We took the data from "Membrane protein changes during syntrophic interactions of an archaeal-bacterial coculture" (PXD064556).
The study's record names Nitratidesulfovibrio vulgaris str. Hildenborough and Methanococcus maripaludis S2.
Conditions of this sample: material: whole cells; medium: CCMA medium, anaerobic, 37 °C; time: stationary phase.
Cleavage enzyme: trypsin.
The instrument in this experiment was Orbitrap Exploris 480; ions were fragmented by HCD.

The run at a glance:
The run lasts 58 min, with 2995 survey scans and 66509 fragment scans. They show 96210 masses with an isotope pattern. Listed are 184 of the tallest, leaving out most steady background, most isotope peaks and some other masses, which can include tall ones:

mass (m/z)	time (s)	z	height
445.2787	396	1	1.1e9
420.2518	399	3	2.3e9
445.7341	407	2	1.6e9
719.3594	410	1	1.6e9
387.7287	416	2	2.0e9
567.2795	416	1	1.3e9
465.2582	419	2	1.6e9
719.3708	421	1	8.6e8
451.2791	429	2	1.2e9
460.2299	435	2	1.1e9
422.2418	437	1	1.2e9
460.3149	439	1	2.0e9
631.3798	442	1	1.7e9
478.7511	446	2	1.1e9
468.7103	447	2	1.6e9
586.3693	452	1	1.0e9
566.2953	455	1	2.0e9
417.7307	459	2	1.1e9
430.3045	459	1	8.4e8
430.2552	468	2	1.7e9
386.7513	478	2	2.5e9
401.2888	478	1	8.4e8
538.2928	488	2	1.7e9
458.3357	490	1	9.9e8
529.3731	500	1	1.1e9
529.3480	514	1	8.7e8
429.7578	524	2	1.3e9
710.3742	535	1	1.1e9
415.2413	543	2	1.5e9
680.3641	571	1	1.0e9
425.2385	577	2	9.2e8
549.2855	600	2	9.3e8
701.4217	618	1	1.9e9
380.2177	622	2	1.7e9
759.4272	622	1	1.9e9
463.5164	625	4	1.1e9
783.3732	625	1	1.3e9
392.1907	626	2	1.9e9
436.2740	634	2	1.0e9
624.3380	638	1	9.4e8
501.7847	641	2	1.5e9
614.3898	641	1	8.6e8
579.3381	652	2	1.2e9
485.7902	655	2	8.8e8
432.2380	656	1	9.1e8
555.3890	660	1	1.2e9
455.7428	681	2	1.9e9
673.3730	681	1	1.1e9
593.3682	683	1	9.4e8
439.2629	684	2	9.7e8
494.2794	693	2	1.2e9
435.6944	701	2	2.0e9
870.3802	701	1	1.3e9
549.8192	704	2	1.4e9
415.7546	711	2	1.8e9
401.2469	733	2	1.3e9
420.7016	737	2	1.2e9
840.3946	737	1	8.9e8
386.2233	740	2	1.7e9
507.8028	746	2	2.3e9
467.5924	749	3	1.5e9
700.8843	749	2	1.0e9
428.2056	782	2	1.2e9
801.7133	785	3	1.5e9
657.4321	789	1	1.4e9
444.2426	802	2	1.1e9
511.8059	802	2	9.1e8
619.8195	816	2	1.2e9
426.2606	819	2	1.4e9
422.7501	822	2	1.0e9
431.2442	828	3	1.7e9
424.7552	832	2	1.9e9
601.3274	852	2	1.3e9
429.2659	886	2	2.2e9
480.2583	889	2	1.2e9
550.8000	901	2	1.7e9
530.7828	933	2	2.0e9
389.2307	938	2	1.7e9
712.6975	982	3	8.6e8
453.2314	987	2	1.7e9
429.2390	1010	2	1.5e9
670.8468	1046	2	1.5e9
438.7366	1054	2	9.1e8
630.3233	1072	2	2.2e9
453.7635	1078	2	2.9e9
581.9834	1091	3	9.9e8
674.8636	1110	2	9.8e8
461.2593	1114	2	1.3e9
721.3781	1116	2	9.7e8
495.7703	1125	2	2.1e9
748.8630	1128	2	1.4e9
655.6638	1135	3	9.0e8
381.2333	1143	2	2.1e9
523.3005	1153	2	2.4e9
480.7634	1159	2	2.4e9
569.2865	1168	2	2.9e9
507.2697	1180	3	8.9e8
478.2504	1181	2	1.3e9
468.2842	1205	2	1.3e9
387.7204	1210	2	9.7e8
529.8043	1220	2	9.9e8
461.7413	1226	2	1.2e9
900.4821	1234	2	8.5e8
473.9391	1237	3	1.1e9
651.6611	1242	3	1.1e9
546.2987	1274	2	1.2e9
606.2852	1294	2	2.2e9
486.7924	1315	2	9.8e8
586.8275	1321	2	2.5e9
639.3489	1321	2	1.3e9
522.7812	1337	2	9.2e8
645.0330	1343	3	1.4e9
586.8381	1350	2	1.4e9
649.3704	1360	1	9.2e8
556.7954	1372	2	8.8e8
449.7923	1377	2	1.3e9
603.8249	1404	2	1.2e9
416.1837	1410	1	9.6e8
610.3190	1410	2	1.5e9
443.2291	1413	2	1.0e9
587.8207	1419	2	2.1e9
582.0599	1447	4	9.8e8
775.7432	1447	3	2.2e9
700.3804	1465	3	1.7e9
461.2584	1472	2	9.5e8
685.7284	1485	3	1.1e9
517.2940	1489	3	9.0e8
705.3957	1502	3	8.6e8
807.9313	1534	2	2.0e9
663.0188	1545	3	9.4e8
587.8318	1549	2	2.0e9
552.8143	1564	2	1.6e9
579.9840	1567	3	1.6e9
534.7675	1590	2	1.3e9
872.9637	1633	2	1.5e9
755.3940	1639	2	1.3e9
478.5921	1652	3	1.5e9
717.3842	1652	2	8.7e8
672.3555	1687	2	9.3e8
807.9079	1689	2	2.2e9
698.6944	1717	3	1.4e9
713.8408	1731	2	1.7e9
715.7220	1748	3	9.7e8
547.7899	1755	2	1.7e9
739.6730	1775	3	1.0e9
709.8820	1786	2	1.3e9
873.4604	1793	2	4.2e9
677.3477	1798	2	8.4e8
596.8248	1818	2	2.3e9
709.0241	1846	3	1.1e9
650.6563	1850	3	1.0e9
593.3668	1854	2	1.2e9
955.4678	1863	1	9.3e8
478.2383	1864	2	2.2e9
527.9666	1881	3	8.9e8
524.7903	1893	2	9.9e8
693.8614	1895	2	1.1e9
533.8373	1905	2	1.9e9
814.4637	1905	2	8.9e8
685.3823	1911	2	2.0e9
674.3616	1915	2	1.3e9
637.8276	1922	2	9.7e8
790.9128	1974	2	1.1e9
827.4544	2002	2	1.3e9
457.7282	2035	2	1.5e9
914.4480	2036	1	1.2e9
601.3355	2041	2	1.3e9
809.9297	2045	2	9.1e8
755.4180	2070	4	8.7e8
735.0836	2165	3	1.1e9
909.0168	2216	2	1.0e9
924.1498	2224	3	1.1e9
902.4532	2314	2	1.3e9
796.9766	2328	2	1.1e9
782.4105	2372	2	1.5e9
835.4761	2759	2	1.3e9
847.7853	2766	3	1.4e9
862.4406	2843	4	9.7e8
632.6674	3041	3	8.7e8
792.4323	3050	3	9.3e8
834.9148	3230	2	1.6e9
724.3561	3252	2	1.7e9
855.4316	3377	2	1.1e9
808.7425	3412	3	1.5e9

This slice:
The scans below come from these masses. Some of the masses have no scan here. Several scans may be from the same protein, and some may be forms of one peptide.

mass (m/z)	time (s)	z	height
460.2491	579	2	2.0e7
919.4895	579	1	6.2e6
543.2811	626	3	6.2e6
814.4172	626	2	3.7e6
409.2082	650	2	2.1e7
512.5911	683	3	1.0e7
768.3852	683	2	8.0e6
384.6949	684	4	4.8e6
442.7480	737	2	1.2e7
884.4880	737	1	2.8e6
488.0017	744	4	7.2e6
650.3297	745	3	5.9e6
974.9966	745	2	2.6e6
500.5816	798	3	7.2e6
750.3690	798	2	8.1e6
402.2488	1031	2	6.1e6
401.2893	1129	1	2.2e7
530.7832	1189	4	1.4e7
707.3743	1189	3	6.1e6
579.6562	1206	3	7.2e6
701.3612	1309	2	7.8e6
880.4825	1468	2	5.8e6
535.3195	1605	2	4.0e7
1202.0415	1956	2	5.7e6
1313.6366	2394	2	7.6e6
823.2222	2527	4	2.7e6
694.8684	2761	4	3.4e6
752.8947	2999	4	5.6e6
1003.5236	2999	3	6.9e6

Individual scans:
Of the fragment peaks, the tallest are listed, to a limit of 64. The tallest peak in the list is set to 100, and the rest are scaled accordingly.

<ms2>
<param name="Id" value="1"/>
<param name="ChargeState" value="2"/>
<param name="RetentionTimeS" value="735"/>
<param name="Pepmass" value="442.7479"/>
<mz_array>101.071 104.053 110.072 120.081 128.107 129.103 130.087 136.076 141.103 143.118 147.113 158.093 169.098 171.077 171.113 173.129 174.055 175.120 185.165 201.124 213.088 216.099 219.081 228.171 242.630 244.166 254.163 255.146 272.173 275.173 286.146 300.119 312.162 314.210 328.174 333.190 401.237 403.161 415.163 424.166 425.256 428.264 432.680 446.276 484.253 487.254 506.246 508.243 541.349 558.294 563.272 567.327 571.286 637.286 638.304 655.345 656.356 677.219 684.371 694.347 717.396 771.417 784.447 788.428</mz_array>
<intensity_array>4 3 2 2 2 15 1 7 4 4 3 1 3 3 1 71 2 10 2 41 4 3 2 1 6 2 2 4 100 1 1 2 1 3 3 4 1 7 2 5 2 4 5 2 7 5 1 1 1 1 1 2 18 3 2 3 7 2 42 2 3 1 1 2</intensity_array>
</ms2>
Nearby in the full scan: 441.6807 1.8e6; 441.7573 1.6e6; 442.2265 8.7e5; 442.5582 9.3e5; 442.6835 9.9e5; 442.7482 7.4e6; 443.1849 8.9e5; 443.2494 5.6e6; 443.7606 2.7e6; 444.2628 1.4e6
Potential peptides: {"TVISPDPR": "99%"}
Source protein: DNA-directed RNA polymerase subunit Rpo1N (rpoA1, Q6LXI8, Methanococcus maripaludis)
Annotation: 175.120 is y1, 272.173 is y2, 484.253 is y4, 242.630 is y4++, 571.286 is y5, 286.146 is y5++, 684.371 is y6, 201.124 is b2, 314.210 is b3, 401.237 is b4, 158.093 is y1-NH3, 254.163 is y2-H2O, 255.146 is y2-NH3, 173.129 is a2, 213.088 is int PD, 300.119 is int SPD

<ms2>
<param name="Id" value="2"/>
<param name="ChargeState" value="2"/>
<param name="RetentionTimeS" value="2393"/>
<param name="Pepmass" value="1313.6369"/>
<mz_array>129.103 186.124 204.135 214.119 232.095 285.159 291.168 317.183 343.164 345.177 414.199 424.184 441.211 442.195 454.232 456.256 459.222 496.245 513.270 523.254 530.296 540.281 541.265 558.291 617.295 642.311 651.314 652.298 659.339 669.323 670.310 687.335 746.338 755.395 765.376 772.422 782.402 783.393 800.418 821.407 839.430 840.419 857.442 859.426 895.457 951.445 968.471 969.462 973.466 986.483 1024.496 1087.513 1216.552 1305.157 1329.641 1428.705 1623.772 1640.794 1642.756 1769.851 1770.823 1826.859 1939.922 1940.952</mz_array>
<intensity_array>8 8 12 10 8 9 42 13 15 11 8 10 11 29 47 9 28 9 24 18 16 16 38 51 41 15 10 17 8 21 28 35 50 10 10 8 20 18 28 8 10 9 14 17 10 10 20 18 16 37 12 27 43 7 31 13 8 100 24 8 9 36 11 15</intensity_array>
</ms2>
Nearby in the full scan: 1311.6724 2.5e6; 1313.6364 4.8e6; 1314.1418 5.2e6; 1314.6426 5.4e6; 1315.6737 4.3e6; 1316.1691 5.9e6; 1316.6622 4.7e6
Potential peptides: {"SSGLNVELGEPDVIENNIEYYSGK": "99%"}
Source protein: DNA-directed RNA polymerase subunit Rpo1N (rpoA1, Q6LXI8, Methanococcus maripaludis)
Annotation: 204.135 is y2, 291.168 is y3, 454.232 is y4, 617.295 is y5, 746.338 is y6, 859.426 is y7, 973.466 is y8, 1087.513 is y9, 1216.552 is y10, 1329.641 is y11, 1428.705 is y12, 1640.794 is y14, 1826.859 is y16, 1939.922 is y17, 232.095 is b3, 345.177 is b4, 459.222 is b5, 558.291 is b6, 687.335 is b7, 800.418 is b8, 857.442 is b9, 986.483 is b10, 129.103 is y1-H2O, 186.124 is y2-H2O, 1623.772 is y14-NH3, 441.211 is b5-H2O, 442.195 is b5-NH3, 540.281 is b6-H2O, 541.265 is b6-NH3, 669.323 is b7-H2O, 670.310 is b7-NH3, 782.402 is b8-H2O, 783.393 is b8-NH3, 839.430 is b9-H2O, 840.419 is b9-NH3, 968.471 is b10-H2O, 969.462 is b10-NH3, 317.183 is a4, 530.296 is a6, 659.339 is a7, 772.422 is a8, 214.119 is int NV, 285.159 is int GLN, 343.164 is int NVE

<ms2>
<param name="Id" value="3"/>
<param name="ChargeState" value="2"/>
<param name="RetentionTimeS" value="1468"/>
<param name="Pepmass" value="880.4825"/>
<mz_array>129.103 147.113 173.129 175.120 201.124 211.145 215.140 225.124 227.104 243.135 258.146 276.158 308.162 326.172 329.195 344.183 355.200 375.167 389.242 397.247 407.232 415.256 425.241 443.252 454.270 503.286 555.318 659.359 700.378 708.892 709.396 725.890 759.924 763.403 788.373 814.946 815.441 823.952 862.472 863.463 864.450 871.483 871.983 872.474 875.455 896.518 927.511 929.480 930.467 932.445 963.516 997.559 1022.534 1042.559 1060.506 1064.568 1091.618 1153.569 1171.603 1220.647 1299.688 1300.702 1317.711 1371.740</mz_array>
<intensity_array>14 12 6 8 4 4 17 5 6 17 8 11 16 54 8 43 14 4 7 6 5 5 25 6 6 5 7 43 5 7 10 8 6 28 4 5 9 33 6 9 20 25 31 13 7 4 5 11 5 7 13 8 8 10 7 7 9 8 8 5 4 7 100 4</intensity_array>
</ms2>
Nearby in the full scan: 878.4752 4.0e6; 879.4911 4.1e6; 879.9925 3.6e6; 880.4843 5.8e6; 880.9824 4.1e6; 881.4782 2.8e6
Potential peptides: {"ELTVPEKVTPYNIEK": "99%"}
Source protein: DNA-directed RNA polymerase subunit Rpo1N (rpoA1, Q6LXI8, Methanococcus maripaludis)
Annotation: 147.113 is y1, 276.158 is y2, 389.242 is y3, 503.286 is y4, 763.403 is y6, 864.450 is y7, 963.516 is y8, 1091.618 is y9, 1220.647 is y10, 1317.711 is y11, 659.359 is y11++, 708.892 is y12++, 243.135 is b2, 344.183 is b3, 443.252 is b4, 896.518 is b8, 997.559 is b9, 129.103 is y1-H2O, 258.146 is y2-H2O, 1299.688 is y11-H2O, 700.378 is y12-NH3++, 225.124 is b2-H2O, 326.172 is b3-H2O, 425.241 is b4-H2O, 215.140 is a2, 415.256 is a4, 871.483 is p-H2O++, 173.129 is int TV-CO, 201.124 is int TV, 227.104 is int PE, 355.200 is int PEK, 375.167 is int PYN, 454.270 is int VPEK, 555.318 is int PEKVT, 709.396 is y12++ isotope, 871.983 is p-H2O++ isotope, 1300.702 is y11-H2O isotope

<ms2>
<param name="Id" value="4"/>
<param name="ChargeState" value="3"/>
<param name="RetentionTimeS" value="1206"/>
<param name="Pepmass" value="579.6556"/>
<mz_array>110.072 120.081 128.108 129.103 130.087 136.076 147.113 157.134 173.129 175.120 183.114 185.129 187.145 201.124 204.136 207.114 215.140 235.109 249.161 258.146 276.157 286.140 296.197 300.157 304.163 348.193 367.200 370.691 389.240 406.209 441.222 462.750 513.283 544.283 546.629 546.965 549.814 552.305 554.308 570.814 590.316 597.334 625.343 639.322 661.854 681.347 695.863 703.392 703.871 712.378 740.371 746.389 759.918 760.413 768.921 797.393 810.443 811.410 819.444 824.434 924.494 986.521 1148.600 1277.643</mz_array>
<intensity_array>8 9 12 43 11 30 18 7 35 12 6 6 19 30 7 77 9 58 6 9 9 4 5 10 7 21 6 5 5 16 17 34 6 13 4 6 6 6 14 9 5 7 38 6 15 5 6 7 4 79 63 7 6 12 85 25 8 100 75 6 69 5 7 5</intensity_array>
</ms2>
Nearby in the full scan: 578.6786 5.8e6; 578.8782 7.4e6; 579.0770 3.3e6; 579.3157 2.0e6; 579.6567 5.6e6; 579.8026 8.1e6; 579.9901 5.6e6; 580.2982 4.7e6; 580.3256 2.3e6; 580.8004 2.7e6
Potential peptides: {"VTITEIKRDEYLEK": "99%"}
Source protein: DNA-directed RNA polymerase subunit Rpo1N (rpoA1, Q6LXI8, Methanococcus maripaludis)
Annotation: 147.113 is y1, 276.157 is y2, 389.240 is y3, 552.305 is y4, 681.347 is y5, 597.334 is y9++, 661.854 is y10++, 712.378 is y11++, 768.921 is y12++, 819.444 is y13++, 546.629 is y13+++, 201.124 is b2, 129.103 is y1-H2O, 130.087 is y1-NH3, 258.146 is y2-H2O, 703.871 is y11-NH3++, 759.918 is y12-H2O++, 760.413 is y12-NH3++, 810.443 is y13-H2O++, 183.114 is b2-H2O, 296.197 is b3-H2O, 173.129 is a2, 136.076 is Y immonium, 546.965 is y13+++ isotope
Probably mixed in: AYLADALHER, charge 2, m/z 579.80; its peaks: 175.120 is y1, 235.109 is b2, 304.163 is y2, 348.193 is b3, 441.222 is y3, 554.308 is y4, 625.343 is y5, 740.371 is y6, 811.410 is y7, 924.494 is y8

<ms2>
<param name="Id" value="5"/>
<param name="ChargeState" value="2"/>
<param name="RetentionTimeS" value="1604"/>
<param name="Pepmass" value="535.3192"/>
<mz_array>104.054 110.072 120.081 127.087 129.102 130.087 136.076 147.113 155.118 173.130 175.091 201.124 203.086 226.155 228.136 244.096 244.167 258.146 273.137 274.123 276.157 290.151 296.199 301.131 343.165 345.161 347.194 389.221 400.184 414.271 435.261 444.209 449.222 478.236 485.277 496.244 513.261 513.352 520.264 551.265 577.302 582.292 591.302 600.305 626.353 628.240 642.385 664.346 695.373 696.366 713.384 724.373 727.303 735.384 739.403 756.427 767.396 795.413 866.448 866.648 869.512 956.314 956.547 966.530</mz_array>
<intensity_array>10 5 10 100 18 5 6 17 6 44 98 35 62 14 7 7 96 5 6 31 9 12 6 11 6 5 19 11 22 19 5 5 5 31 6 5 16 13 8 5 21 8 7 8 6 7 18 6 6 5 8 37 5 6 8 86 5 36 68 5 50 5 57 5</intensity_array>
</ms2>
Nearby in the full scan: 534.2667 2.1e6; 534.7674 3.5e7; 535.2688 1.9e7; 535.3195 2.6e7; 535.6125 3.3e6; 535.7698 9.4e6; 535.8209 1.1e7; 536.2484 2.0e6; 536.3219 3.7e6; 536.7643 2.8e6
Potential peptides: {"LSINEVGIPK": "99%"}
Source protein: DNA-directed RNA polymerase subunit Rpo1N (rpoA1, Q6LXI8, Methanococcus maripaludis)
Annotation: 147.113 is y1, 244.167 is y2, 414.271 is y4, 642.385 is y6, 756.427 is y7, 869.512 is y8, 435.261 is y8++, 956.547 is y9, 201.124 is b2, 713.384 is b7, 129.102 is y1-H2O, 130.087 is y1-NH3, 226.155 is y2-H2O, 739.403 is y7-NH3, 296.199 is b3-H2O, 695.373 is b7-H2O, 696.366 is b7-NH3, 173.130 is a2, 343.165 is int NEV, 400.184 is int NEVG, 444.209 is int SINE
Probably mixed in: AMAAFVMAEK, charge 2, m/z 534.77; its peaks: 203.086 is b2, 274.123 is b3, 276.157 is y2, 345.161 is b4, 347.194 is y3, 478.236 is y4, 577.302 is y5, 591.302 is b6, 724.373 is y6, 795.413 is y7, 866.448 is y8

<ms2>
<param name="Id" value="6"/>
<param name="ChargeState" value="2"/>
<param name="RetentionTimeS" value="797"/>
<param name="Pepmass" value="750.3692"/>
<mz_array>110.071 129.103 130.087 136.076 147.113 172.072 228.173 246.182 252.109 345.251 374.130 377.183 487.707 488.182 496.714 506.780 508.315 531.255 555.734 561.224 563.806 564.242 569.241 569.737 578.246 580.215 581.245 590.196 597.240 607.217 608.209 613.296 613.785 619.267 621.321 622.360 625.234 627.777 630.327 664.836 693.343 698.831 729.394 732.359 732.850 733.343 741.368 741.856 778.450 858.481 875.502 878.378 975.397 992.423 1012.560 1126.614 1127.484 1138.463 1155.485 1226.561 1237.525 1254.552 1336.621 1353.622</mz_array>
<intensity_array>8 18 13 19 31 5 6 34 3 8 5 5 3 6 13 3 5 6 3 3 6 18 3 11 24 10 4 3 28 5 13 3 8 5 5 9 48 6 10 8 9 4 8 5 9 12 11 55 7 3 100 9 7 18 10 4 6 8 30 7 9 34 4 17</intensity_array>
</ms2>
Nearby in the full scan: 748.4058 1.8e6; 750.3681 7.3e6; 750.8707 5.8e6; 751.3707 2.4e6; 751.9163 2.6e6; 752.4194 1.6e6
Potential peptides: {"NGSDNHPGVNYVVK": "99%"}
Source protein: DNA-directed RNA polymerase subunit Rpo1N (rpoA1, Q6LXI8, Methanococcus maripaludis)
Annotation: 147.113 is y1, 246.182 is y2, 345.251 is y3, 508.315 is y4, 622.360 is y5, 778.450 is y7, 875.502 is y8, 1012.560 is y9, 506.780 is y9++, 1126.614 is y10, 563.806 is y10++, 621.321 is y11++, 664.836 is y12++, 693.343 is y13++, 172.072 is b2, 374.130 is b4, 625.234 is b6, 878.378 is b9, 992.423 is b10, 496.714 is b10++, 1155.485 is b11, 578.246 is b11++, 1254.552 is b12, 627.777 is b12++, 1353.622 is b13, 129.103 is y1-H2O, 130.087 is y1-NH3, 228.173 is y2-H2O, 858.481 is y8-NH3, 608.209 is b6-NH3, 975.397 is b10-NH3, 487.707 is b10-H2O++, 1138.463 is b11-NH3, 569.241 is b11-H2O++, 569.737 is b11-NH3++, 1237.525 is b12-NH3, 619.267 is b12-NH3++, 597.240 is a6, 1127.484 is a11, 1226.561 is a12, 741.368 is p-H2O++, 741.856 is p-NH3++, 252.109 is int NH, 377.183 is int VNY, 531.255 is int PGVNY, 630.327 is int PGVNYV, 110.071 is H immonium, 136.076 is Y immonium

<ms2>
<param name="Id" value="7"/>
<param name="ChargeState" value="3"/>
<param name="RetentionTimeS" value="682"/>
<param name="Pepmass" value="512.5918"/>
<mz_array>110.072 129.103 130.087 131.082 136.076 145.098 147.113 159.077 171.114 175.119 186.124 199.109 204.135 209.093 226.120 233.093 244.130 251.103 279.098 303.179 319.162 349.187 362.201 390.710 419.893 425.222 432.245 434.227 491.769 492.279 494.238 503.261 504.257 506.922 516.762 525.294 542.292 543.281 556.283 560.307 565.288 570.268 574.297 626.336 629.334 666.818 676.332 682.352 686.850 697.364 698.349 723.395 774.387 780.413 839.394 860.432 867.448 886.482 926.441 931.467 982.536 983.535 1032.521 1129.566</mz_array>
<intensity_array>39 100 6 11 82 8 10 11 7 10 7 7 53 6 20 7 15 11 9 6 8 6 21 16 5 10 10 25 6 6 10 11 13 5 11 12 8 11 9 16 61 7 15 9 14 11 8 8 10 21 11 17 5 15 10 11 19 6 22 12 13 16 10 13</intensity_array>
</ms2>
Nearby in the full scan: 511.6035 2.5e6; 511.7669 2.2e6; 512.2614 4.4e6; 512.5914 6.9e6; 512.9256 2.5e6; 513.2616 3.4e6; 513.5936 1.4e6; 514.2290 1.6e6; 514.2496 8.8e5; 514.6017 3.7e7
Potential peptides: {"YDKPTAYHQLDGK": "99%"}
Source protein: DNA-directed RNA polymerase subunit Rpo1N (rpoA1, Q6LXI8, Methanococcus maripaludis)
Annotation: 147.113 is y1, 204.135 is y2, 319.162 is y3, 432.245 is y4, 560.307 is y5, 697.364 is y6, 349.187 is y6++, 860.432 is y7, 931.467 is y8, 1032.521 is y9, 516.762 is y9++, 1129.566 is y10, 565.288 is y10++, 629.334 is y11++, 419.893 is y11+++, 686.850 is y12++, 279.098 is b2, 676.332 is b6, 839.394 is b7, 666.818 is b11++, 129.103 is y1-H2O, 130.087 is y1-NH3, 186.124 is y2-H2O, 542.292 is y5-H2O, 543.281 is y5-NH3, 556.283 is y10-H2O++, 251.103 is a2, 171.114 is int PT-CO, 199.109 is int PT, 244.130 is int DK, 494.238 is int HQLD, 570.268 is int PTAYH, 110.072 is H immonium, 136.076 is Y immonium

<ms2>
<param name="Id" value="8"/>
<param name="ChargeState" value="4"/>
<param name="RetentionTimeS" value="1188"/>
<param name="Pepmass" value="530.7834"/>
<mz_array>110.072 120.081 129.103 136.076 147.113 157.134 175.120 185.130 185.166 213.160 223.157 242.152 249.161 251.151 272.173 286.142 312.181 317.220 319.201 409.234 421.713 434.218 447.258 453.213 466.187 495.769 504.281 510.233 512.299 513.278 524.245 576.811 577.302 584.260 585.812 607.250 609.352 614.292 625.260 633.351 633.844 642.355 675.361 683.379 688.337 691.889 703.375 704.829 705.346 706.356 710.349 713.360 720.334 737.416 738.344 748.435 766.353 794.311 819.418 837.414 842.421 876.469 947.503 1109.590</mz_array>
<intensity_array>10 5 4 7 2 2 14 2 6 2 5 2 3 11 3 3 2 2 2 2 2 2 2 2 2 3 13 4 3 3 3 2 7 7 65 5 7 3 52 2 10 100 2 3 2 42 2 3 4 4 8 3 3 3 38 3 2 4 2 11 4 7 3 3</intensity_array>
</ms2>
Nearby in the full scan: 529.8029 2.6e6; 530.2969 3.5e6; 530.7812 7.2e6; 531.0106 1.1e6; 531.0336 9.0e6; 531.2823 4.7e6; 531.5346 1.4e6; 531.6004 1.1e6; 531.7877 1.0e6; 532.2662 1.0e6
Potential peptides: {"HLSDGDIVLYNRQPSLHR": "99%"}
Source protein: DNA-directed RNA polymerase subunit Rpo1N (rpoA1, Q6LXI8, Methanococcus maripaludis)
Annotation: 175.120 is y1, 312.181 is y2, 512.299 is y4, 609.352 is y5, 447.258 is y7++, 504.281 is y8++, 585.812 is y9++, 642.355 is y10++, 691.889 is y11++, 748.435 is y12++, 251.151 is b2, 453.213 is b4, 510.233 is b5, 625.260 is b6, 738.344 is b7, 837.414 is b8, 495.769 is y8-NH3++, 576.811 is y9-H2O++, 577.302 is y9-NH3++, 633.351 is y10-H2O++, 633.844 is y10-NH3++, 683.379 is y11-NH3++, 607.250 is b6-H2O, 720.334 is b7-H2O, 223.157 is a2, 710.349 is a7, 185.166 is int IV-CO, 213.160 is int IV, 286.142 is int GDI, 434.218 is int YNR, 110.072 is H immonium, 136.076 is Y immonium

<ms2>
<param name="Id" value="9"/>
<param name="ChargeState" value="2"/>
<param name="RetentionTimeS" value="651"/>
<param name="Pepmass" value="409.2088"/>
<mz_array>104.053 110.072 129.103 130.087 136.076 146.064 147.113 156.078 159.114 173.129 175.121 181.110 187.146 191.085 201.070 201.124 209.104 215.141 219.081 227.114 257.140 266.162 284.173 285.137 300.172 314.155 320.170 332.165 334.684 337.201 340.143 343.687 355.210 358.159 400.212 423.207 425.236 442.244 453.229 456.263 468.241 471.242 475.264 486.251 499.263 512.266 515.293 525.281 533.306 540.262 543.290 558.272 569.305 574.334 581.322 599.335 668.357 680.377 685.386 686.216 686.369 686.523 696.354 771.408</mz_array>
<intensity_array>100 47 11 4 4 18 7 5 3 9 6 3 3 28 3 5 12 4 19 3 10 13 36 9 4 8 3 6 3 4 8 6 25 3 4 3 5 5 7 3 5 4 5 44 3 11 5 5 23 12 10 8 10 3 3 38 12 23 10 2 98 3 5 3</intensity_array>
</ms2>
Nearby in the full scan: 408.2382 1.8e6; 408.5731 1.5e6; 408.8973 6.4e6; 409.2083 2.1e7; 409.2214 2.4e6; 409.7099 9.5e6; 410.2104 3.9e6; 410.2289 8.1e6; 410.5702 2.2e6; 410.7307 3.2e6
Potential peptides: {"MSIMAHK": "99%"}
Source protein: DNA-directed RNA polymerase subunit Rpo1N (rpoA1, Q6LXI8, Methanococcus maripaludis)
Annotation: 147.113 is y1, 284.173 is y2, 355.210 is y3, 486.251 is y4, 599.335 is y5, 300.172 is y5++, 686.369 is y6, 343.687 is y6++, 219.081 is b2, 332.165 is b3, 129.103 is y1-H2O, 130.087 is y1-NH3, 266.162 is y2-H2O, 337.201 is y3-H2O, 468.241 is y4-H2O, 668.357 is y6-H2O, 334.684 is y6-H2O++, 201.070 is b2-H2O, 314.155 is b3-H2O, 191.085 is a2, 173.129 is int SI-CO, 181.110 is int AH-CO, 201.124 is int SI, 209.104 is int AH, 340.143 is int MAH, 453.229 is int IMAH, 104.053 is M immonium, 110.072 is H immonium
Probably mixed in: ERGVTIDVAHK, charge 3, m/z 408.90; its peaks: 442.244 is b4, 543.290 is b5, 569.305 is y5, 771.408 is b7

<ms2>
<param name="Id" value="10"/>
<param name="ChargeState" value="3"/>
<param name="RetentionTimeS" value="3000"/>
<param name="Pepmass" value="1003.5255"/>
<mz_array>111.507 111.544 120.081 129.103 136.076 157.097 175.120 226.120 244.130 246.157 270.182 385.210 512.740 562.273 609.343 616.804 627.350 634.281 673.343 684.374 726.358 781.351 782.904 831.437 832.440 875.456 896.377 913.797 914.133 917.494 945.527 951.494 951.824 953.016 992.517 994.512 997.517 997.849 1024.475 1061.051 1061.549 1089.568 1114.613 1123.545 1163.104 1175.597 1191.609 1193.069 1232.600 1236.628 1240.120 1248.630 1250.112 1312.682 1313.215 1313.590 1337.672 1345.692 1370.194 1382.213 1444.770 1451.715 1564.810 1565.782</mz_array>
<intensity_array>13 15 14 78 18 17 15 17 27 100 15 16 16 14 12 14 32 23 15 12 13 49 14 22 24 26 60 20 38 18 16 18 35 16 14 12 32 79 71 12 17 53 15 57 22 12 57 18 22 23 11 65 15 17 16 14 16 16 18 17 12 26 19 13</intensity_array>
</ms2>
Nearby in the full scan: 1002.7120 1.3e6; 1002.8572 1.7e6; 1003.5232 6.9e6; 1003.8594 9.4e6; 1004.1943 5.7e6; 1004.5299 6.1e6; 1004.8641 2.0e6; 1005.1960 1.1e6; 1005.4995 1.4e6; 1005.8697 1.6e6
Potential peptides: {"GVIDKNGFGSEAGIVLNTLVKDFGSEDAR": "99%"}
Source protein: DNA-directed RNA polymerase subunit Rpo1N (rpoA1, Q6LXI8, Methanococcus maripaludis)
Annotation: 175.120 is y1, 246.157 is y2, 634.281 is y6, 781.351 is y7, 896.377 is y8, 1024.475 is y9, 512.740 is y9++, 1123.545 is y10, 562.273 is y10++, 1236.628 is y11, 1337.672 is y12, 1451.715 is y13, 726.358 is y13++, 1564.810 is y14, 782.904 is y14++, 832.440 is y15++, 917.494 is y17++, 953.016 is y18++, 1061.051 is y20++, 1089.568 is y21++, 1163.104 is y22++, 1191.609 is y23++, 1248.630 is y24++, 1312.682 is y25++, 1370.194 is y26++, 913.797 is y26+++, 951.494 is y27+++, 157.097 is b2, 270.182 is b3, 385.210 is b4, 627.350 is b6, 684.374 is b7, 831.437 is b8, 1175.597 is b12, 1232.600 is b13, 616.804 is b13++, 1345.692 is b14, 673.343 is b14++, 1444.770 is b15, 1114.613 is b22++, 1382.213 is b27++, 1240.120 is y24-NH3++, 609.343 is b6-H2O, 129.103 is a2, 997.517 is p-H2O+++, 997.849 is p-NH3+++, 244.130 is int DK, 120.081 is F immonium, 914.133 is y26+++ isotope, 951.824 is y27+++ isotope, 1061.549 is y20++ isotope

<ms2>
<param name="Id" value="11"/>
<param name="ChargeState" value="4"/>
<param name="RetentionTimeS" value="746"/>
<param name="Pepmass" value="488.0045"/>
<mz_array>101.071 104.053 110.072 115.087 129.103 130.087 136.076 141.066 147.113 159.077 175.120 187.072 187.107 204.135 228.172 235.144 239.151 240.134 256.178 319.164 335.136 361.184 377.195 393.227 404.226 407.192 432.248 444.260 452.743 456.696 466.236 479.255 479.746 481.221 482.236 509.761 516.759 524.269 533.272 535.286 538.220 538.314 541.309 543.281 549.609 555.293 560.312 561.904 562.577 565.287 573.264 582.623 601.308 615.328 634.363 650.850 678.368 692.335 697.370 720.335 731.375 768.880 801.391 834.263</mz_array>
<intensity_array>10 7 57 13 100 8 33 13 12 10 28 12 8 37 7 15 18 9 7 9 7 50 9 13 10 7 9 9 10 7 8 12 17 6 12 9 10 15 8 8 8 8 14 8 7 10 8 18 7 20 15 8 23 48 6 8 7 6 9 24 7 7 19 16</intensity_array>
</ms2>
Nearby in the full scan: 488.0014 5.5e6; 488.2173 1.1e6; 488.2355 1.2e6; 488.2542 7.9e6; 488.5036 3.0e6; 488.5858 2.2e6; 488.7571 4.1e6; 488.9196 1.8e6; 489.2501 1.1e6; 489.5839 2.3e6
Against scan 7, the neutral mass is about 413.24 Da heavier. Shared peaks include scan 7's y1, y2, y3, y4, y5, y6, y9++ and y10++. Moved by the same mass: scan 7's b2 to 692.335 (b6 here).
Potential peptides: {"ADVKYDKPTAYHQLDGK": "99%"}
Source protein: DNA-directed RNA polymerase subunit Rpo1N (rpoA1, Q6LXI8, Methanococcus maripaludis)
Annotation: 147.113 is y1, 204.135 is y2, 319.164 is y3, 432.248 is y4, 560.312 is y5, 697.370 is y6, 466.236 is y8++, 516.759 is y9++, 565.287 is y10++, 377.195 is y10+++, 555.293 is y14+++, 187.072 is b2, 692.335 is b6, 509.761 is b9++, 582.623 is b15+++, 129.103 is y1-H2O, 130.087 is y1-NH3, 187.107 is y2-NH3, 543.281 is y5-NH3, 159.077 is a2, 407.192 is int KYD, 101.071 is Q immonium, 110.072 is H immonium, 136.076 is Y immonium

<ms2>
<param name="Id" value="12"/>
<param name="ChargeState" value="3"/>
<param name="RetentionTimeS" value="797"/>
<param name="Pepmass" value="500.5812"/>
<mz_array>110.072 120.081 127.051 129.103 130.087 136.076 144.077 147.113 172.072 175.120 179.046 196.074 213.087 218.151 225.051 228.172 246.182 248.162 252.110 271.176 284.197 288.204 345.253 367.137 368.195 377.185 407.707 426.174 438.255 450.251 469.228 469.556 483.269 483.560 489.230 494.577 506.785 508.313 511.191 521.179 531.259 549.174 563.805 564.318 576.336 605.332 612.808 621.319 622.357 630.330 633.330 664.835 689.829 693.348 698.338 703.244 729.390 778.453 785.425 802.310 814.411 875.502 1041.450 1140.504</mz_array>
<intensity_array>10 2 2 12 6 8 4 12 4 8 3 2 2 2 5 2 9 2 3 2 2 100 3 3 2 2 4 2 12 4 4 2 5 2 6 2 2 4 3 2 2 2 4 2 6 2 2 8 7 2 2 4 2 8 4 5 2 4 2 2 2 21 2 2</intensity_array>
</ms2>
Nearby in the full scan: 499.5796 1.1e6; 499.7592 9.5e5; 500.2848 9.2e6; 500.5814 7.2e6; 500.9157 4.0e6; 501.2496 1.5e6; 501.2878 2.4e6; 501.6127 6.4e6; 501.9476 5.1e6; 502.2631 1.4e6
Same neutral mass as scan 6, at another charge and at about the same time. Recurring here: that scan's y5, y7, y8, y9++, y10++, y11++, y12++ and y13++.
Potential peptides: {"NGSDNHPGVNYVVK": "99%"}
Source protein: DNA-directed RNA polymerase subunit Rpo1N (rpoA1, Q6LXI8, Methanococcus maripaludis)
Annotation: 147.113 is y1, 246.182 is y2, 345.253 is y3, 508.313 is y4, 622.357 is y5, 778.453 is y7, 875.502 is y8, 438.255 is y8++, 506.785 is y9++, 563.805 is y10++, 621.319 is y11++, 664.835 is y12++, 693.348 is y13++, 172.072 is b2, 129.103 is y1-H2O, 130.087 is y1-NH3, 228.172 is y2-H2O, 605.332 is y5-NH3, 612.808 is y11-NH3++, 144.077 is a2, 494.577 is p-H2O+++, 367.137 is int DNH, 368.195 is int PGVN, 377.185 is int VNY, 531.259 is int PGVNY, 630.330 is int PGVNYV, 110.072 is H immonium, 136.076 is Y immonium

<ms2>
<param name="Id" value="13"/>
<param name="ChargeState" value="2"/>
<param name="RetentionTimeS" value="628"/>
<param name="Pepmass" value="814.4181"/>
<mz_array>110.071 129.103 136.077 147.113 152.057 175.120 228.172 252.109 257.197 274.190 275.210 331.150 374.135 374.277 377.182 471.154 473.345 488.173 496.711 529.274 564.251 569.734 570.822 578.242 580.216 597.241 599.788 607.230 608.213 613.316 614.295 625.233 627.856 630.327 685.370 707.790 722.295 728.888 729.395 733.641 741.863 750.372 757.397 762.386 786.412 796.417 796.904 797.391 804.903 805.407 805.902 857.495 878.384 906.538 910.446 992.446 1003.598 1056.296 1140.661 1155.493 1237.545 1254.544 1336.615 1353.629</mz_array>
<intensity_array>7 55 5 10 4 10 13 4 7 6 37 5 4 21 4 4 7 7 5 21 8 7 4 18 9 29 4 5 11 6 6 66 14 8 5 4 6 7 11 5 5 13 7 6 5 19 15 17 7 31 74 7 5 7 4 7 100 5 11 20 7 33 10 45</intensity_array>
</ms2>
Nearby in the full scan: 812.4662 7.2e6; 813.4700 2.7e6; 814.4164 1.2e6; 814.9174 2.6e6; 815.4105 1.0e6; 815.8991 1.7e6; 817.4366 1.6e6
Relative to scan 6, this peptide measures about 128.10 Da heavier. Recurring here: that scan's b6, b9, b10++, b11, b11++, b12, b13 and y1. Shifted by that mass: that scan's y2 to 374.277 (y3 here), y3 to 473.345 (y4 here), y7 to 906.538 (y8 here), y8 to 1003.598 (y9 here), y9 to 1140.661 (y10 here).
Potential peptides: {"NGSDNHPGVNYVVKK": "99%"}
Source protein: DNA-directed RNA polymerase subunit Rpo1N (rpoA1, Q6LXI8, Methanococcus maripaludis)
Annotation: 147.113 is y1, 275.210 is y2, 374.277 is y3, 473.345 is y4, 906.538 is y8, 1003.598 is y9, 1140.661 is y10, 570.822 is y10++, 627.856 is y11++, 685.370 is y12++, 728.888 is y13++, 757.397 is y14++, 374.135 is b4, 488.173 is b5, 625.233 is b6, 722.295 is b7, 878.384 is b9, 496.711 is b10++, 1155.493 is b11, 578.242 is b11++, 1254.544 is b12, 1353.629 is b13, 129.103 is y1-H2O, 257.197 is y2-H2O, 471.154 is b5-NH3, 607.230 is b6-H2O, 608.213 is b6-NH3, 569.734 is b11-NH3++, 1237.545 is b12-NH3, 1336.615 is b13-NH3, 597.241 is a6, 805.407 is p-H2O++, 805.902 is p-NH3++, 228.172 is int VK, 252.109 is int NH, 377.182 is int VNY, 630.327 is int PGVNYV, 110.071 is H immonium, 136.077 is Y immonium, 729.395 is y13++ isotope

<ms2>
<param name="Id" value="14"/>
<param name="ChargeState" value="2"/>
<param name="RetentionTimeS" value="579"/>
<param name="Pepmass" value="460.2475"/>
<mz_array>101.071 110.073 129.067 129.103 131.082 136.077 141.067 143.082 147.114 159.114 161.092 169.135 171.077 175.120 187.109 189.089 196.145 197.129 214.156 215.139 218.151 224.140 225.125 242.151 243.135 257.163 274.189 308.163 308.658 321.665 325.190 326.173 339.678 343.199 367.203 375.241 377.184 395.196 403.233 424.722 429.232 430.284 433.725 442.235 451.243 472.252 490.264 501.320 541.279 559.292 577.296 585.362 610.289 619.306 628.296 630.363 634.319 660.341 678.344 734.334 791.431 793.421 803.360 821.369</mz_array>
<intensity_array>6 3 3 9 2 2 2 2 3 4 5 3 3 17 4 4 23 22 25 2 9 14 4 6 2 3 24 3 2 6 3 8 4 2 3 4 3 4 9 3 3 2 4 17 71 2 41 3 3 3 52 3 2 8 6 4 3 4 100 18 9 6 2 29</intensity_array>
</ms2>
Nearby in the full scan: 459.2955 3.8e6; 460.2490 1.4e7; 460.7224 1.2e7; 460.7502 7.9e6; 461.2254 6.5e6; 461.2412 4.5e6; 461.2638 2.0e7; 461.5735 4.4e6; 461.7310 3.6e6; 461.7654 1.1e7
Potential peptides: {"QLTSSEVR": "99%"}
Source protein: DNA-directed RNA polymerase subunit Rpo1N (rpoA1, Q6LXI8, Methanococcus maripaludis)
Annotation: 175.120 is y1, 274.189 is y2, 403.233 is y3, 490.264 is y4, 577.296 is y5, 678.344 is y6, 339.678 is y6++, 791.431 is y7, 242.151 is b2, 343.199 is b3, 257.163 is y2-NH3, 472.252 is y4-H2O, 224.140 is b2-H2O, 225.125 is b2-NH3, 325.190 is b3-H2O, 326.173 is b3-NH3, 628.296 is b6-H2O, 101.071 is a1, 214.156 is a2, 451.243 is p-H2O++, 161.092 is int TS-CO, 171.077 is int TS-H2O, 189.089 is int TS, 197.129 is int LT-H2O, 215.139 is int LT

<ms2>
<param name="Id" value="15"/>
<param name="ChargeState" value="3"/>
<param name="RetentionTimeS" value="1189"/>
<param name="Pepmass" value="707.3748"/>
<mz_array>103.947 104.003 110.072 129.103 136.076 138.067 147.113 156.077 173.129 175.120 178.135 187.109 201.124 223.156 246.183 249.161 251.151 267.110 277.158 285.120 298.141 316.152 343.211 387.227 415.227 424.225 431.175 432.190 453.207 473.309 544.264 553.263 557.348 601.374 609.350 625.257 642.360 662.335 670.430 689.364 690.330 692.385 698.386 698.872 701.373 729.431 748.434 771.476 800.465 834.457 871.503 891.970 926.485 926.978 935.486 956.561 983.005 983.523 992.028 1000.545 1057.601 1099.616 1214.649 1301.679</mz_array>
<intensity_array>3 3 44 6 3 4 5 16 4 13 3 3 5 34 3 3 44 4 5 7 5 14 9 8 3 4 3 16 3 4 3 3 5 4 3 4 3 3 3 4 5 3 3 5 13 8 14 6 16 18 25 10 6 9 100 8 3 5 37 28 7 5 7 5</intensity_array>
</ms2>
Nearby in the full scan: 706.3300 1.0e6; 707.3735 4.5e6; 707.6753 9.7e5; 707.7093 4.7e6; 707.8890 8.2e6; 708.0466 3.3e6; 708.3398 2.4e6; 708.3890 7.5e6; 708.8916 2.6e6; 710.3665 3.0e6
Same neutral mass as scan 8, at another charge and at about the same time. Recurring here: that scan's b2, b4, b6, y1, y5, y10++ and y12++.
Potential peptides: {"HLSDGDIVLYNRQPSLHR": "90%"}
Source protein: DNA-directed RNA polymerase subunit Rpo1N (rpoA1, Q6LXI8, Methanococcus maripaludis)
Annotation: 175.120 is y1, 609.350 is y5, 642.360 is y10++, 748.434 is y12++, 834.457 is y14++, 891.970 is y15++, 935.486 is y16++, 992.028 is y17++, 251.151 is b2, 453.207 is b4, 625.257 is b6, 926.485 is y16-H2O++, 926.978 is y16-NH3++, 983.523 is y17-NH3++, 223.156 is a2, 701.373 is p-H2O+++, 249.161 is int LY-CO, 277.158 is int LY, 110.072 is H immonium, 136.076 is Y immonium
Probably mixed in: LSDVEAAQQNIVK, charge 2, m/z 707.89; its peaks: 147.113 is y1, 201.124 is b2, 246.183 is y2, 316.152 is b3, 473.309 is y4, 544.264 is b5, 601.374 is y5, 729.431 is y6, 800.465 is y7, 871.503 is y8, 1000.545 is y9, 1099.616 is y10, 1214.649 is y11, 1301.679 is y12

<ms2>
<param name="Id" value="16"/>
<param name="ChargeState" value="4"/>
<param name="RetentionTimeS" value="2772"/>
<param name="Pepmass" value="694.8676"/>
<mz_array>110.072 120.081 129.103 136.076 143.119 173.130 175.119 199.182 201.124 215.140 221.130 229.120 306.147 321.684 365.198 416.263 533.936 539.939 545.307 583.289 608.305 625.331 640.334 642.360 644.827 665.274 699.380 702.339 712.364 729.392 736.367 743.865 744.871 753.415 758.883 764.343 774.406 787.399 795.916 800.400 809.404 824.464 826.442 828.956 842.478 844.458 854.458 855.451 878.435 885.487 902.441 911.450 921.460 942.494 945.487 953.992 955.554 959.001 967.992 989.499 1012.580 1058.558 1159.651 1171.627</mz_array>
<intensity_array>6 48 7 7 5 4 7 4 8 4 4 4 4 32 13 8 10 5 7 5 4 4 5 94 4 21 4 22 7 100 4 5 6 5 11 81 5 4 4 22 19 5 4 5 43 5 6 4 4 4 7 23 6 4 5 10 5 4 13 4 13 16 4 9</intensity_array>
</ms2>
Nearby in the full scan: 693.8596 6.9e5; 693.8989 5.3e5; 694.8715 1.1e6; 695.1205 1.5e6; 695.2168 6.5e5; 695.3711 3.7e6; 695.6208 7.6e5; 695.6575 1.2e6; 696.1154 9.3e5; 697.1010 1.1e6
Potential peptides: {"MDRFDVPKEIGDITFGLLSPEQIR": "99%"}
Source protein: DNA-directed RNA polymerase subunit Rpo1N (rpoA1, Q6LXI8, Methanococcus maripaludis)
Annotation: 175.119 is y1, 416.263 is y3, 545.307 is y4, 642.360 is y5, 321.684 is y5++, 729.392 is y6, 365.198 is y6++, 842.478 is y7, 955.554 is y8, 1012.580 is y9, 1159.651 is y10, 665.274 is b5, 764.343 is b6, 989.499 is b8, 644.827 is b11++, 702.339 is b12++, 758.883 is b13++, 809.404 is b14++, 539.939 is b14+++, 911.450 is b16++, 967.992 is b17++, 712.364 is b19+++, 625.331 is y5-NH3, 824.464 is y7-H2O, 885.487 is y16-H2O++, 800.400 is b14-H2O++, 902.441 is b16-H2O++, 173.130 is int LS-CO, 201.124 is int LS, 215.140 is int IT, 229.120 is int DI, 306.147 is int TFG, 640.334 is int PKEIGD, 120.081 is F immonium

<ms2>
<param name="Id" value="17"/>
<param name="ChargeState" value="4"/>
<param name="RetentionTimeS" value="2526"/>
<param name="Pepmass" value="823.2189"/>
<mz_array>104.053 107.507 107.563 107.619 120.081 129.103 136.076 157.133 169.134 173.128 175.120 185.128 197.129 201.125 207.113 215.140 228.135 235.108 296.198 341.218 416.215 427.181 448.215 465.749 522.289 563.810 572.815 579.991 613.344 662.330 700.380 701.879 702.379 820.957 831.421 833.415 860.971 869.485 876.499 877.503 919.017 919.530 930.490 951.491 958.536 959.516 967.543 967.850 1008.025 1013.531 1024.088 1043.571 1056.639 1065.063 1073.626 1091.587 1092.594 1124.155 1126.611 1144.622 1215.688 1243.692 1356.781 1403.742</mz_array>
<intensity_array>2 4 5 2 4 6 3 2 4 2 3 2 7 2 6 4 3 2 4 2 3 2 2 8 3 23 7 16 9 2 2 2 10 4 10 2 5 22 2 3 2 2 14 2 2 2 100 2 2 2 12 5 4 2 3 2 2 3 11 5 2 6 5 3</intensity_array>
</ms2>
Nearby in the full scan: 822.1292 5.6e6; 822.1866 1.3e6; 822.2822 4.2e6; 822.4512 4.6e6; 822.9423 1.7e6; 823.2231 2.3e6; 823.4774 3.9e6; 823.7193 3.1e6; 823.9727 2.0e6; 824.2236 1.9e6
Potential peptides: {"VARPEFMVLTVLPVPPVTVRPSITLESGER": "90%"}
Source protein: DNA-directed RNA polymerase subunit Rpo1N (rpoA1, Q6LXI8, Methanococcus maripaludis)
Annotation: 175.120 is y1, 448.215 is y4, 820.957 is y15++, 869.485 is y16++, 579.991 is y16+++, 919.017 is y17++, 967.543 is y18++, 1024.088 is y19++, 1073.626 is y20++, 700.380 is b6, 831.421 is b7, 416.215 is b7++, 930.490 is b8, 465.749 is b8++, 1043.571 is b9, 522.289 is b9++, 1144.622 is b10, 572.815 is b10++, 1243.692 is b11, 1356.781 is b12, 860.971 is y16-NH3++, 958.536 is y18-H2O++, 1126.611 is b10-H2O, 563.810 is b10-H2O++, 613.344 is b11-H2O++, 169.134 is int PV-CO, 173.128 is int TV-CO, 197.129 is int PV, 201.125 is int TV, 215.140 is int LT, 104.053 is M immonium, 120.081 is F immonium

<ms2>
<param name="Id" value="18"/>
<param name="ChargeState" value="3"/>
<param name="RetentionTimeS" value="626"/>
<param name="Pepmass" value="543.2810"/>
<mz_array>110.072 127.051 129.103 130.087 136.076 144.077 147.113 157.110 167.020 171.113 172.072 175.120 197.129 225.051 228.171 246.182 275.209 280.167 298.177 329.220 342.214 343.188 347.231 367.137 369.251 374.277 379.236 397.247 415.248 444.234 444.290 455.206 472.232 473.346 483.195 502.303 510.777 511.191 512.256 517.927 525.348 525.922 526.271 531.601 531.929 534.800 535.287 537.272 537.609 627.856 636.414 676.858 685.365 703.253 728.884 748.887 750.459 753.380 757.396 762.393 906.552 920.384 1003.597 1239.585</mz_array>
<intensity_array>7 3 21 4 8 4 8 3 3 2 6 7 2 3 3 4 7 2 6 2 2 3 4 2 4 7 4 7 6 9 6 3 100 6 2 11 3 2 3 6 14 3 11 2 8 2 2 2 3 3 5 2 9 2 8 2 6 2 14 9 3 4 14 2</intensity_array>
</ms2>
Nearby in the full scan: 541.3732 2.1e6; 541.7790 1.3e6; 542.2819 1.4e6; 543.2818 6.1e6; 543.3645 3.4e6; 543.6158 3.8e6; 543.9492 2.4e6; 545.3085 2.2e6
Same neutral mass as scan 13, in a different charge state and at about the same time. The peaks in common include that scan's y3, y4, y8, y9, y11++, y12++, y13++ and y14++.
Potential peptides: {"NGSDNHPGVNYVVKK": "99%"}
Source protein: DNA-directed RNA polymerase subunit Rpo1N (rpoA1, Q6LXI8, Methanococcus maripaludis)
Annotation: 147.113 is y1, 275.209 is y2, 374.277 is y3, 473.346 is y4, 636.414 is y5, 750.459 is y6, 906.552 is y8, 1003.597 is y9, 502.303 is y9++, 627.856 is y11++, 685.365 is y12++, 728.884 is y13++, 757.396 is y14++, 172.072 is b2, 129.103 is y1-H2O, 130.087 is y1-NH3, 676.858 is y12-NH3++, 748.887 is y14-NH3++, 144.077 is a2, 537.272 is p-H2O+++, 537.609 is p-NH3+++, 367.137 is int DNH, 110.072 is H immonium, 136.076 is Y immonium

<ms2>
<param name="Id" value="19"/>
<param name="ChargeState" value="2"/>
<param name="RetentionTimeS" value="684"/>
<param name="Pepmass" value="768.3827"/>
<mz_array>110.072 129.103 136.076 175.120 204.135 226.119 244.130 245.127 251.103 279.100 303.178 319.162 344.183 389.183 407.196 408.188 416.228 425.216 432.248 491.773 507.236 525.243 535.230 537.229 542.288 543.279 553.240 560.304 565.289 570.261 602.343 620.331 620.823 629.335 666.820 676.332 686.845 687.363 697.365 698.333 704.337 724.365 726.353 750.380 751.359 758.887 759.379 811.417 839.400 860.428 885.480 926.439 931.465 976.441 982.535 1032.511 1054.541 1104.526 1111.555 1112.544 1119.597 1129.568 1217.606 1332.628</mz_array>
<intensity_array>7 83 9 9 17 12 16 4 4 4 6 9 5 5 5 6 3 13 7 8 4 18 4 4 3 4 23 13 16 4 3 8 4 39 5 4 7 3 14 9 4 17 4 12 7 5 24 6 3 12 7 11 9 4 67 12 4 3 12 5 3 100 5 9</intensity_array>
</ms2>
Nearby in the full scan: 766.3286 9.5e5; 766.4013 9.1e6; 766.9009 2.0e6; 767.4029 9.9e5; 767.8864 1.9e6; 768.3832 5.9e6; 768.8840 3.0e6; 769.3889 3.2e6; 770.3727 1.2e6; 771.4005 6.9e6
The same neutral mass as scan 7, at another charge and at about the same time. Shared peaks include scan 7's y6, y7, y8, y9, y10, y10++, y11++ and y12++.
Potential peptides: {"YDKPTAYHQLDGK": "99%"}
Source protein: DNA-directed RNA polymerase subunit Rpo1N (rpoA1, Q6LXI8, Methanococcus maripaludis)
Annotation: 204.135 is y2, 319.162 is y3, 432.248 is y4, 560.304 is y5, 697.365 is y6, 860.428 is y7, 931.465 is y8, 1032.511 is y9, 1129.568 is y10, 565.289 is y10++, 629.335 is y11++, 686.845 is y12++, 279.100 is b2, 407.196 is b3, 676.332 is b6, 839.400 is b7, 1104.526 is b9, 1217.606 is b10, 1332.628 is b11, 666.820 is b11++, 129.103 is y1-H2O, 542.288 is y5-H2O, 543.279 is y5-NH3, 1111.555 is y10-H2O, 1112.544 is y10-NH3, 620.331 is y11-H2O++, 620.823 is y11-NH3++, 389.183 is b3-H2O, 251.103 is a2, 759.379 is p-H2O++, 244.130 is int DK, 698.333 is int PTAYHQ, 110.072 is H immonium, 136.076 is Y immonium

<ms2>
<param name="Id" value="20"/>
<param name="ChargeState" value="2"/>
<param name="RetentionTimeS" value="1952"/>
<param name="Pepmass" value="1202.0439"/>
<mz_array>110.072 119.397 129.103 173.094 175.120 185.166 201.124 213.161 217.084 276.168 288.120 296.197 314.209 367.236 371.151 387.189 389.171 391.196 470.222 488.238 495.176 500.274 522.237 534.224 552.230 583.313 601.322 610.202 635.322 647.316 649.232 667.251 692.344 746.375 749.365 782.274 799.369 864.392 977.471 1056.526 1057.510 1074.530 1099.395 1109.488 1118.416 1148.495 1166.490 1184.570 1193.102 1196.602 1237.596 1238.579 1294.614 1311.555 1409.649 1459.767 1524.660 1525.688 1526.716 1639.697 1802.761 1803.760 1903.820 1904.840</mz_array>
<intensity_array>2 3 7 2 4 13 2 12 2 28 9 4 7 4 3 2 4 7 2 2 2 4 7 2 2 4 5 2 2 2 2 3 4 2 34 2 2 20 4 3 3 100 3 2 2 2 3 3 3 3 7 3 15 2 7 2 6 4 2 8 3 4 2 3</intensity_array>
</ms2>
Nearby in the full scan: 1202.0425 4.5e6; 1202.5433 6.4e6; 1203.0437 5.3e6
Potential peptides: {"IVTADTYDDDGYPIDGGLMDTR": "99%"}
Source protein: DNA-directed RNA polymerase subunit Rpo1N (rpoA1, Q6LXI8, Methanococcus maripaludis)
Annotation: 175.120 is y1, 276.168 is y2, 391.196 is y3, 522.237 is y4, 635.322 is y5, 692.344 is y6, 749.365 is y7, 864.392 is y8, 977.471 is y9, 1074.530 is y10, 1237.596 is y11, 1294.614 is y12, 1409.649 is y13, 1524.660 is y14, 1639.697 is y15, 1802.761 is y16, 1903.820 is y17, 213.161 is b2, 314.209 is b3, 500.274 is b5, 601.322 is b6, 1166.490 is b11, 1056.526 is y10-H2O, 1057.510 is y10-NH3, 296.197 is b3-H2O, 367.236 is b4-H2O, 583.313 is b6-H2O, 746.375 is b7-H2O, 1311.555 is b12-H2O, 185.166 is a2, 173.094 is int TA, 201.124 is int VT, 217.084 is int DT, 288.120 is int TAD, 387.189 is int VTAD, 389.171 is int TADT, 495.176 is int DTYD, 1803.760 is y16 isotope

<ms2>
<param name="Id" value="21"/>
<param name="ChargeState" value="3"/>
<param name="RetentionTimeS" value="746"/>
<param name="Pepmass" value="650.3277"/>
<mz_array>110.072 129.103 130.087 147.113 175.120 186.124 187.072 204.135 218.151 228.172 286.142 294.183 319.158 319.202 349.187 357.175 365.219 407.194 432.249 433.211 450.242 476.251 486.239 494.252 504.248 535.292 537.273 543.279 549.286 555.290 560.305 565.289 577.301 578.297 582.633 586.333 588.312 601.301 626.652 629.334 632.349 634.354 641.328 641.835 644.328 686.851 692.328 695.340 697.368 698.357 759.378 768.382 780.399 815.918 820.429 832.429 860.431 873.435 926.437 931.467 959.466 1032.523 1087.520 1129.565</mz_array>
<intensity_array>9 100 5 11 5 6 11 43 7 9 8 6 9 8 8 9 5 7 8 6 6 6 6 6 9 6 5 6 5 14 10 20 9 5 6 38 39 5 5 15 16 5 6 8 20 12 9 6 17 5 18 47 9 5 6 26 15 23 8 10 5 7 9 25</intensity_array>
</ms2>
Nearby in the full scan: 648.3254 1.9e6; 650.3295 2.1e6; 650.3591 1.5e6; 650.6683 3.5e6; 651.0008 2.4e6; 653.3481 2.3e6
Same neutral mass as scan 11, at another charge and at about the same time. Recurring here: that scan's b6, y1, y2, y4, y5, y6, y10++ and y14+++.
Potential peptides: {"ADVKYDKPTAYHQLDGK": "90%"}
Source protein: DNA-directed RNA polymerase subunit Rpo1N (rpoA1, Q6LXI8, Methanococcus maripaludis)
Annotation: 147.113 is y1, 204.135 is y2, 432.249 is y4, 560.305 is y5, 697.368 is y6, 349.187 is y6++, 860.431 is y7, 931.467 is y8, 1032.523 is y9, 1129.565 is y10, 565.289 is y10++, 629.334 is y11++, 686.851 is y12++, 768.382 is y13++, 832.429 is y14++, 555.290 is y14+++, 588.312 is y15+++, 626.652 is y16+++, 187.072 is b2, 286.142 is b3, 577.301 is b5, 692.328 is b6, 820.429 is b7, 695.340 is b12++, 759.378 is b13++, 815.918 is b14++, 873.435 is b15++, 129.103 is y1-H2O, 130.087 is y1-NH3, 186.124 is y2-H2O, 543.279 is y5-NH3, 450.242 is b8-H2O++, 644.328 is p-H2O+++, 228.172 is int VK, 407.194 is int KYD, 433.211 is int PTAY, 504.248 is int YDKP, 535.292 is int KYDK, 110.072 is H immonium

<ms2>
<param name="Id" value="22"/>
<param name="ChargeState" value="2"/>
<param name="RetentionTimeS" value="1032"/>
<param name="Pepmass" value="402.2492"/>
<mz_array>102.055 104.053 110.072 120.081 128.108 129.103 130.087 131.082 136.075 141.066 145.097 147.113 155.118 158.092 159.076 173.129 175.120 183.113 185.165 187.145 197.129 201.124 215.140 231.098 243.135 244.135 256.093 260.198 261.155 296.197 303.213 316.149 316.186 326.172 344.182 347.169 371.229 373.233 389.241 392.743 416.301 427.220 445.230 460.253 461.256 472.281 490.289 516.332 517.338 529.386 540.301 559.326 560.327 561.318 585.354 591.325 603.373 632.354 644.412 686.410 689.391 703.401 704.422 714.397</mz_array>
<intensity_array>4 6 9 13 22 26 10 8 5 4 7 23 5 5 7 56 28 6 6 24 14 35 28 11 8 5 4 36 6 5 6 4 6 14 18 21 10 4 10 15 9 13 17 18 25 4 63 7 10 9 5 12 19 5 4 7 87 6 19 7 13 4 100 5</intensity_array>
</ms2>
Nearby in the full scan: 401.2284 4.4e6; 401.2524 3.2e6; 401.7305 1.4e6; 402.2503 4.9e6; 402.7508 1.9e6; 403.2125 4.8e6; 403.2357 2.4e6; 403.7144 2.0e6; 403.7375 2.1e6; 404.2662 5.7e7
Potential peptides: {"VTITEIK": "99%"}
Source protein: DNA-directed RNA polymerase subunit Rpo1N (rpoA1, Q6LXI8, Methanococcus maripaludis)
Annotation: 147.113 is y1, 260.198 is y2, 389.241 is y3, 490.289 is y4, 603.373 is y5, 704.422 is y6, 201.124 is b2, 129.103 is y1-H2O, 130.087 is y1-NH3, 371.229 is y3-H2O, 472.281 is y4-H2O, 686.410 is y6-H2O, 183.113 is b2-H2O, 296.197 is b3-H2O, 173.129 is a2, 187.145 is int TI-CO, 197.129 is int TI-H2O, 215.140 is int TI, 231.098 is int TE, 243.135 is int EI, 316.186 is int TIT, 326.172 is int ITE-H2O, 344.182 is int ITE, 445.230 is int TITE, 102.055 is E immonium

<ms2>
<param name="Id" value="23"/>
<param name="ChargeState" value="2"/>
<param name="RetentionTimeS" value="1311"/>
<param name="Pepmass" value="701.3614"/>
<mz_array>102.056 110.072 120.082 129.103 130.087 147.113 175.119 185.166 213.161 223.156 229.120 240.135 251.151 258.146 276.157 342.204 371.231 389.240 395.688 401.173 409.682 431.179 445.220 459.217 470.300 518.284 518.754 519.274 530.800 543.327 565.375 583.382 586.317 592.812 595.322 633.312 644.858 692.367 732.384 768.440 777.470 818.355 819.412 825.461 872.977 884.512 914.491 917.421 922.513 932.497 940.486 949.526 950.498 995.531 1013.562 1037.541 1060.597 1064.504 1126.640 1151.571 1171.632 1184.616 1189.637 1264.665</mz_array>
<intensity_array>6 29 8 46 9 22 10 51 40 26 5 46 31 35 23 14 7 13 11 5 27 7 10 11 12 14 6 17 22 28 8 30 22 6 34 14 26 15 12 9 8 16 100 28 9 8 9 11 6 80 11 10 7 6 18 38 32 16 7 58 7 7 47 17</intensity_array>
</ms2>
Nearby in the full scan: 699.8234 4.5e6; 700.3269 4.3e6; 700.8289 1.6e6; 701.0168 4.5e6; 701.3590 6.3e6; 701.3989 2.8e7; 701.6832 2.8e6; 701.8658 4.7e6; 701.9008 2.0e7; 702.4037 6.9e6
Compared with scan 15, this peptide measures about 718.39 Da lighter. The peaks in common include that scan's b2 and y1. Moved by the same mass, divided by the ion's charge: scan 15's y12++ to 389.240 (y6++ here).
Potential peptides: {"HLSDGDIVLYNR": "99%"}
Source protein: DNA-directed RNA polymerase subunit Rpo1N (rpoA1, Q6LXI8, Methanococcus maripaludis)
Annotation: 175.119 is y1, 777.470 is y6, 389.240 is y6++, 949.526 is y8, 1151.571 is y10, 1264.665 is y11, 251.151 is b2, 950.498 is b9, 819.412 is b8-H2O, 932.497 is b9-H2O, 223.156 is a2, 692.367 is p-H2O++, 110.072 is H immonium
Probably mixed in: LVEKISVDEIEK, charge 2, m/z 701.40; its peaks: 147.113 is y1, 213.161 is b2, 276.157 is y2, 342.204 is b3, 470.300 is b4, 518.284 is y4, 583.382 is b5, 633.312 is y5, 732.384 is y6, 884.512 is b8, 1013.562 is b9, 1060.597 is y9, 1126.640 is b10, 1189.637 is y10

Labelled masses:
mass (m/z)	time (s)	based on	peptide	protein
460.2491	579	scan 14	QLTSSEVR	rpoA1
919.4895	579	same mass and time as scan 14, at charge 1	QLTSSEVR	rpoA1
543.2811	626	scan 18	NGSDNHPGVNYVVKK	rpoA1
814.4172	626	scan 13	NGSDNHPGVNYVVKK	rpoA1
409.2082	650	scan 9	MSIMAHK	rpoA1
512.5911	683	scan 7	YDKPTAYHQLDGK	rpoA1
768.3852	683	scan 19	YDKPTAYHQLDGK	rpoA1
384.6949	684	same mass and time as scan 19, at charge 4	YDKPTAYHQLDGK	rpoA1
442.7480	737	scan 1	TVISPDPR	rpoA1
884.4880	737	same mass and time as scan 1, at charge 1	TVISPDPR	rpoA1
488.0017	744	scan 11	ADVKYDKPTAYHQLDGK	rpoA1
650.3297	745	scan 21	ADVKYDKPTAYHQLDGK	rpoA1
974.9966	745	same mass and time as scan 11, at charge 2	ADVKYDKPTAYHQLDGK	rpoA1
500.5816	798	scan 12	NGSDNHPGVNYVVK	rpoA1
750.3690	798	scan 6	NGSDNHPGVNYVVK	rpoA1
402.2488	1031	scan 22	VTITEIK	rpoA1
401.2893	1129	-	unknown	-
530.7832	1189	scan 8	HLSDGDIVLYNRQPSLHR	rpoA1
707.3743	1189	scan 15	HLSDGDIVLYNRQPSLHR	rpoA1
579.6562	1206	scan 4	VTITEIKRDEYLEK	rpoA1
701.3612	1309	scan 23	HLSDGDIVLYNR	rpoA1
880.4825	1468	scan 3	ELTVPEKVTPYNIEK	rpoA1
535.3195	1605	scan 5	LSINEVGIPK	rpoA1
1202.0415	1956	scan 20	IVTADTYDDDGYPIDGGLMDTR	rpoA1
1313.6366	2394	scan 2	SSGLNVELGEPDVIENNIEYYSGK	rpoA1
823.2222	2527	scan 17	VARPEFMVLTVLPVPPVTVRPSITLESGER	rpoA1
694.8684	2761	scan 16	MDRFDVPKEIGDITFGLLSPEQIR	rpoA1
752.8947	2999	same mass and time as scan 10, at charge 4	GVIDKNGFGSEAGIVLNTLVKDFGSEDAR	rpoA1
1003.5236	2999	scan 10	GVIDKNGFGSEAGIVLNTLVKDFGSEDAR	rpoA1

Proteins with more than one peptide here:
- Scans 1, 2, 3, 4, 5, 6, 7, 8, 9, 10, 11, 12, 13, 14, 15, 16, 17, 18, 19, 20, 21, 22 and 23: 18 peptides of DNA-directed RNA polymerase subunit Rpo1N (rpoA1, Q6LXI8, Methanococcus maripaludis). These scans cover residues 1-24, 31-52, 108-121, 157-173, 177-184, 204-233, 327-344, 349-363, 370-384, 420-444, 535-558 and 605-633 of its 889 residues.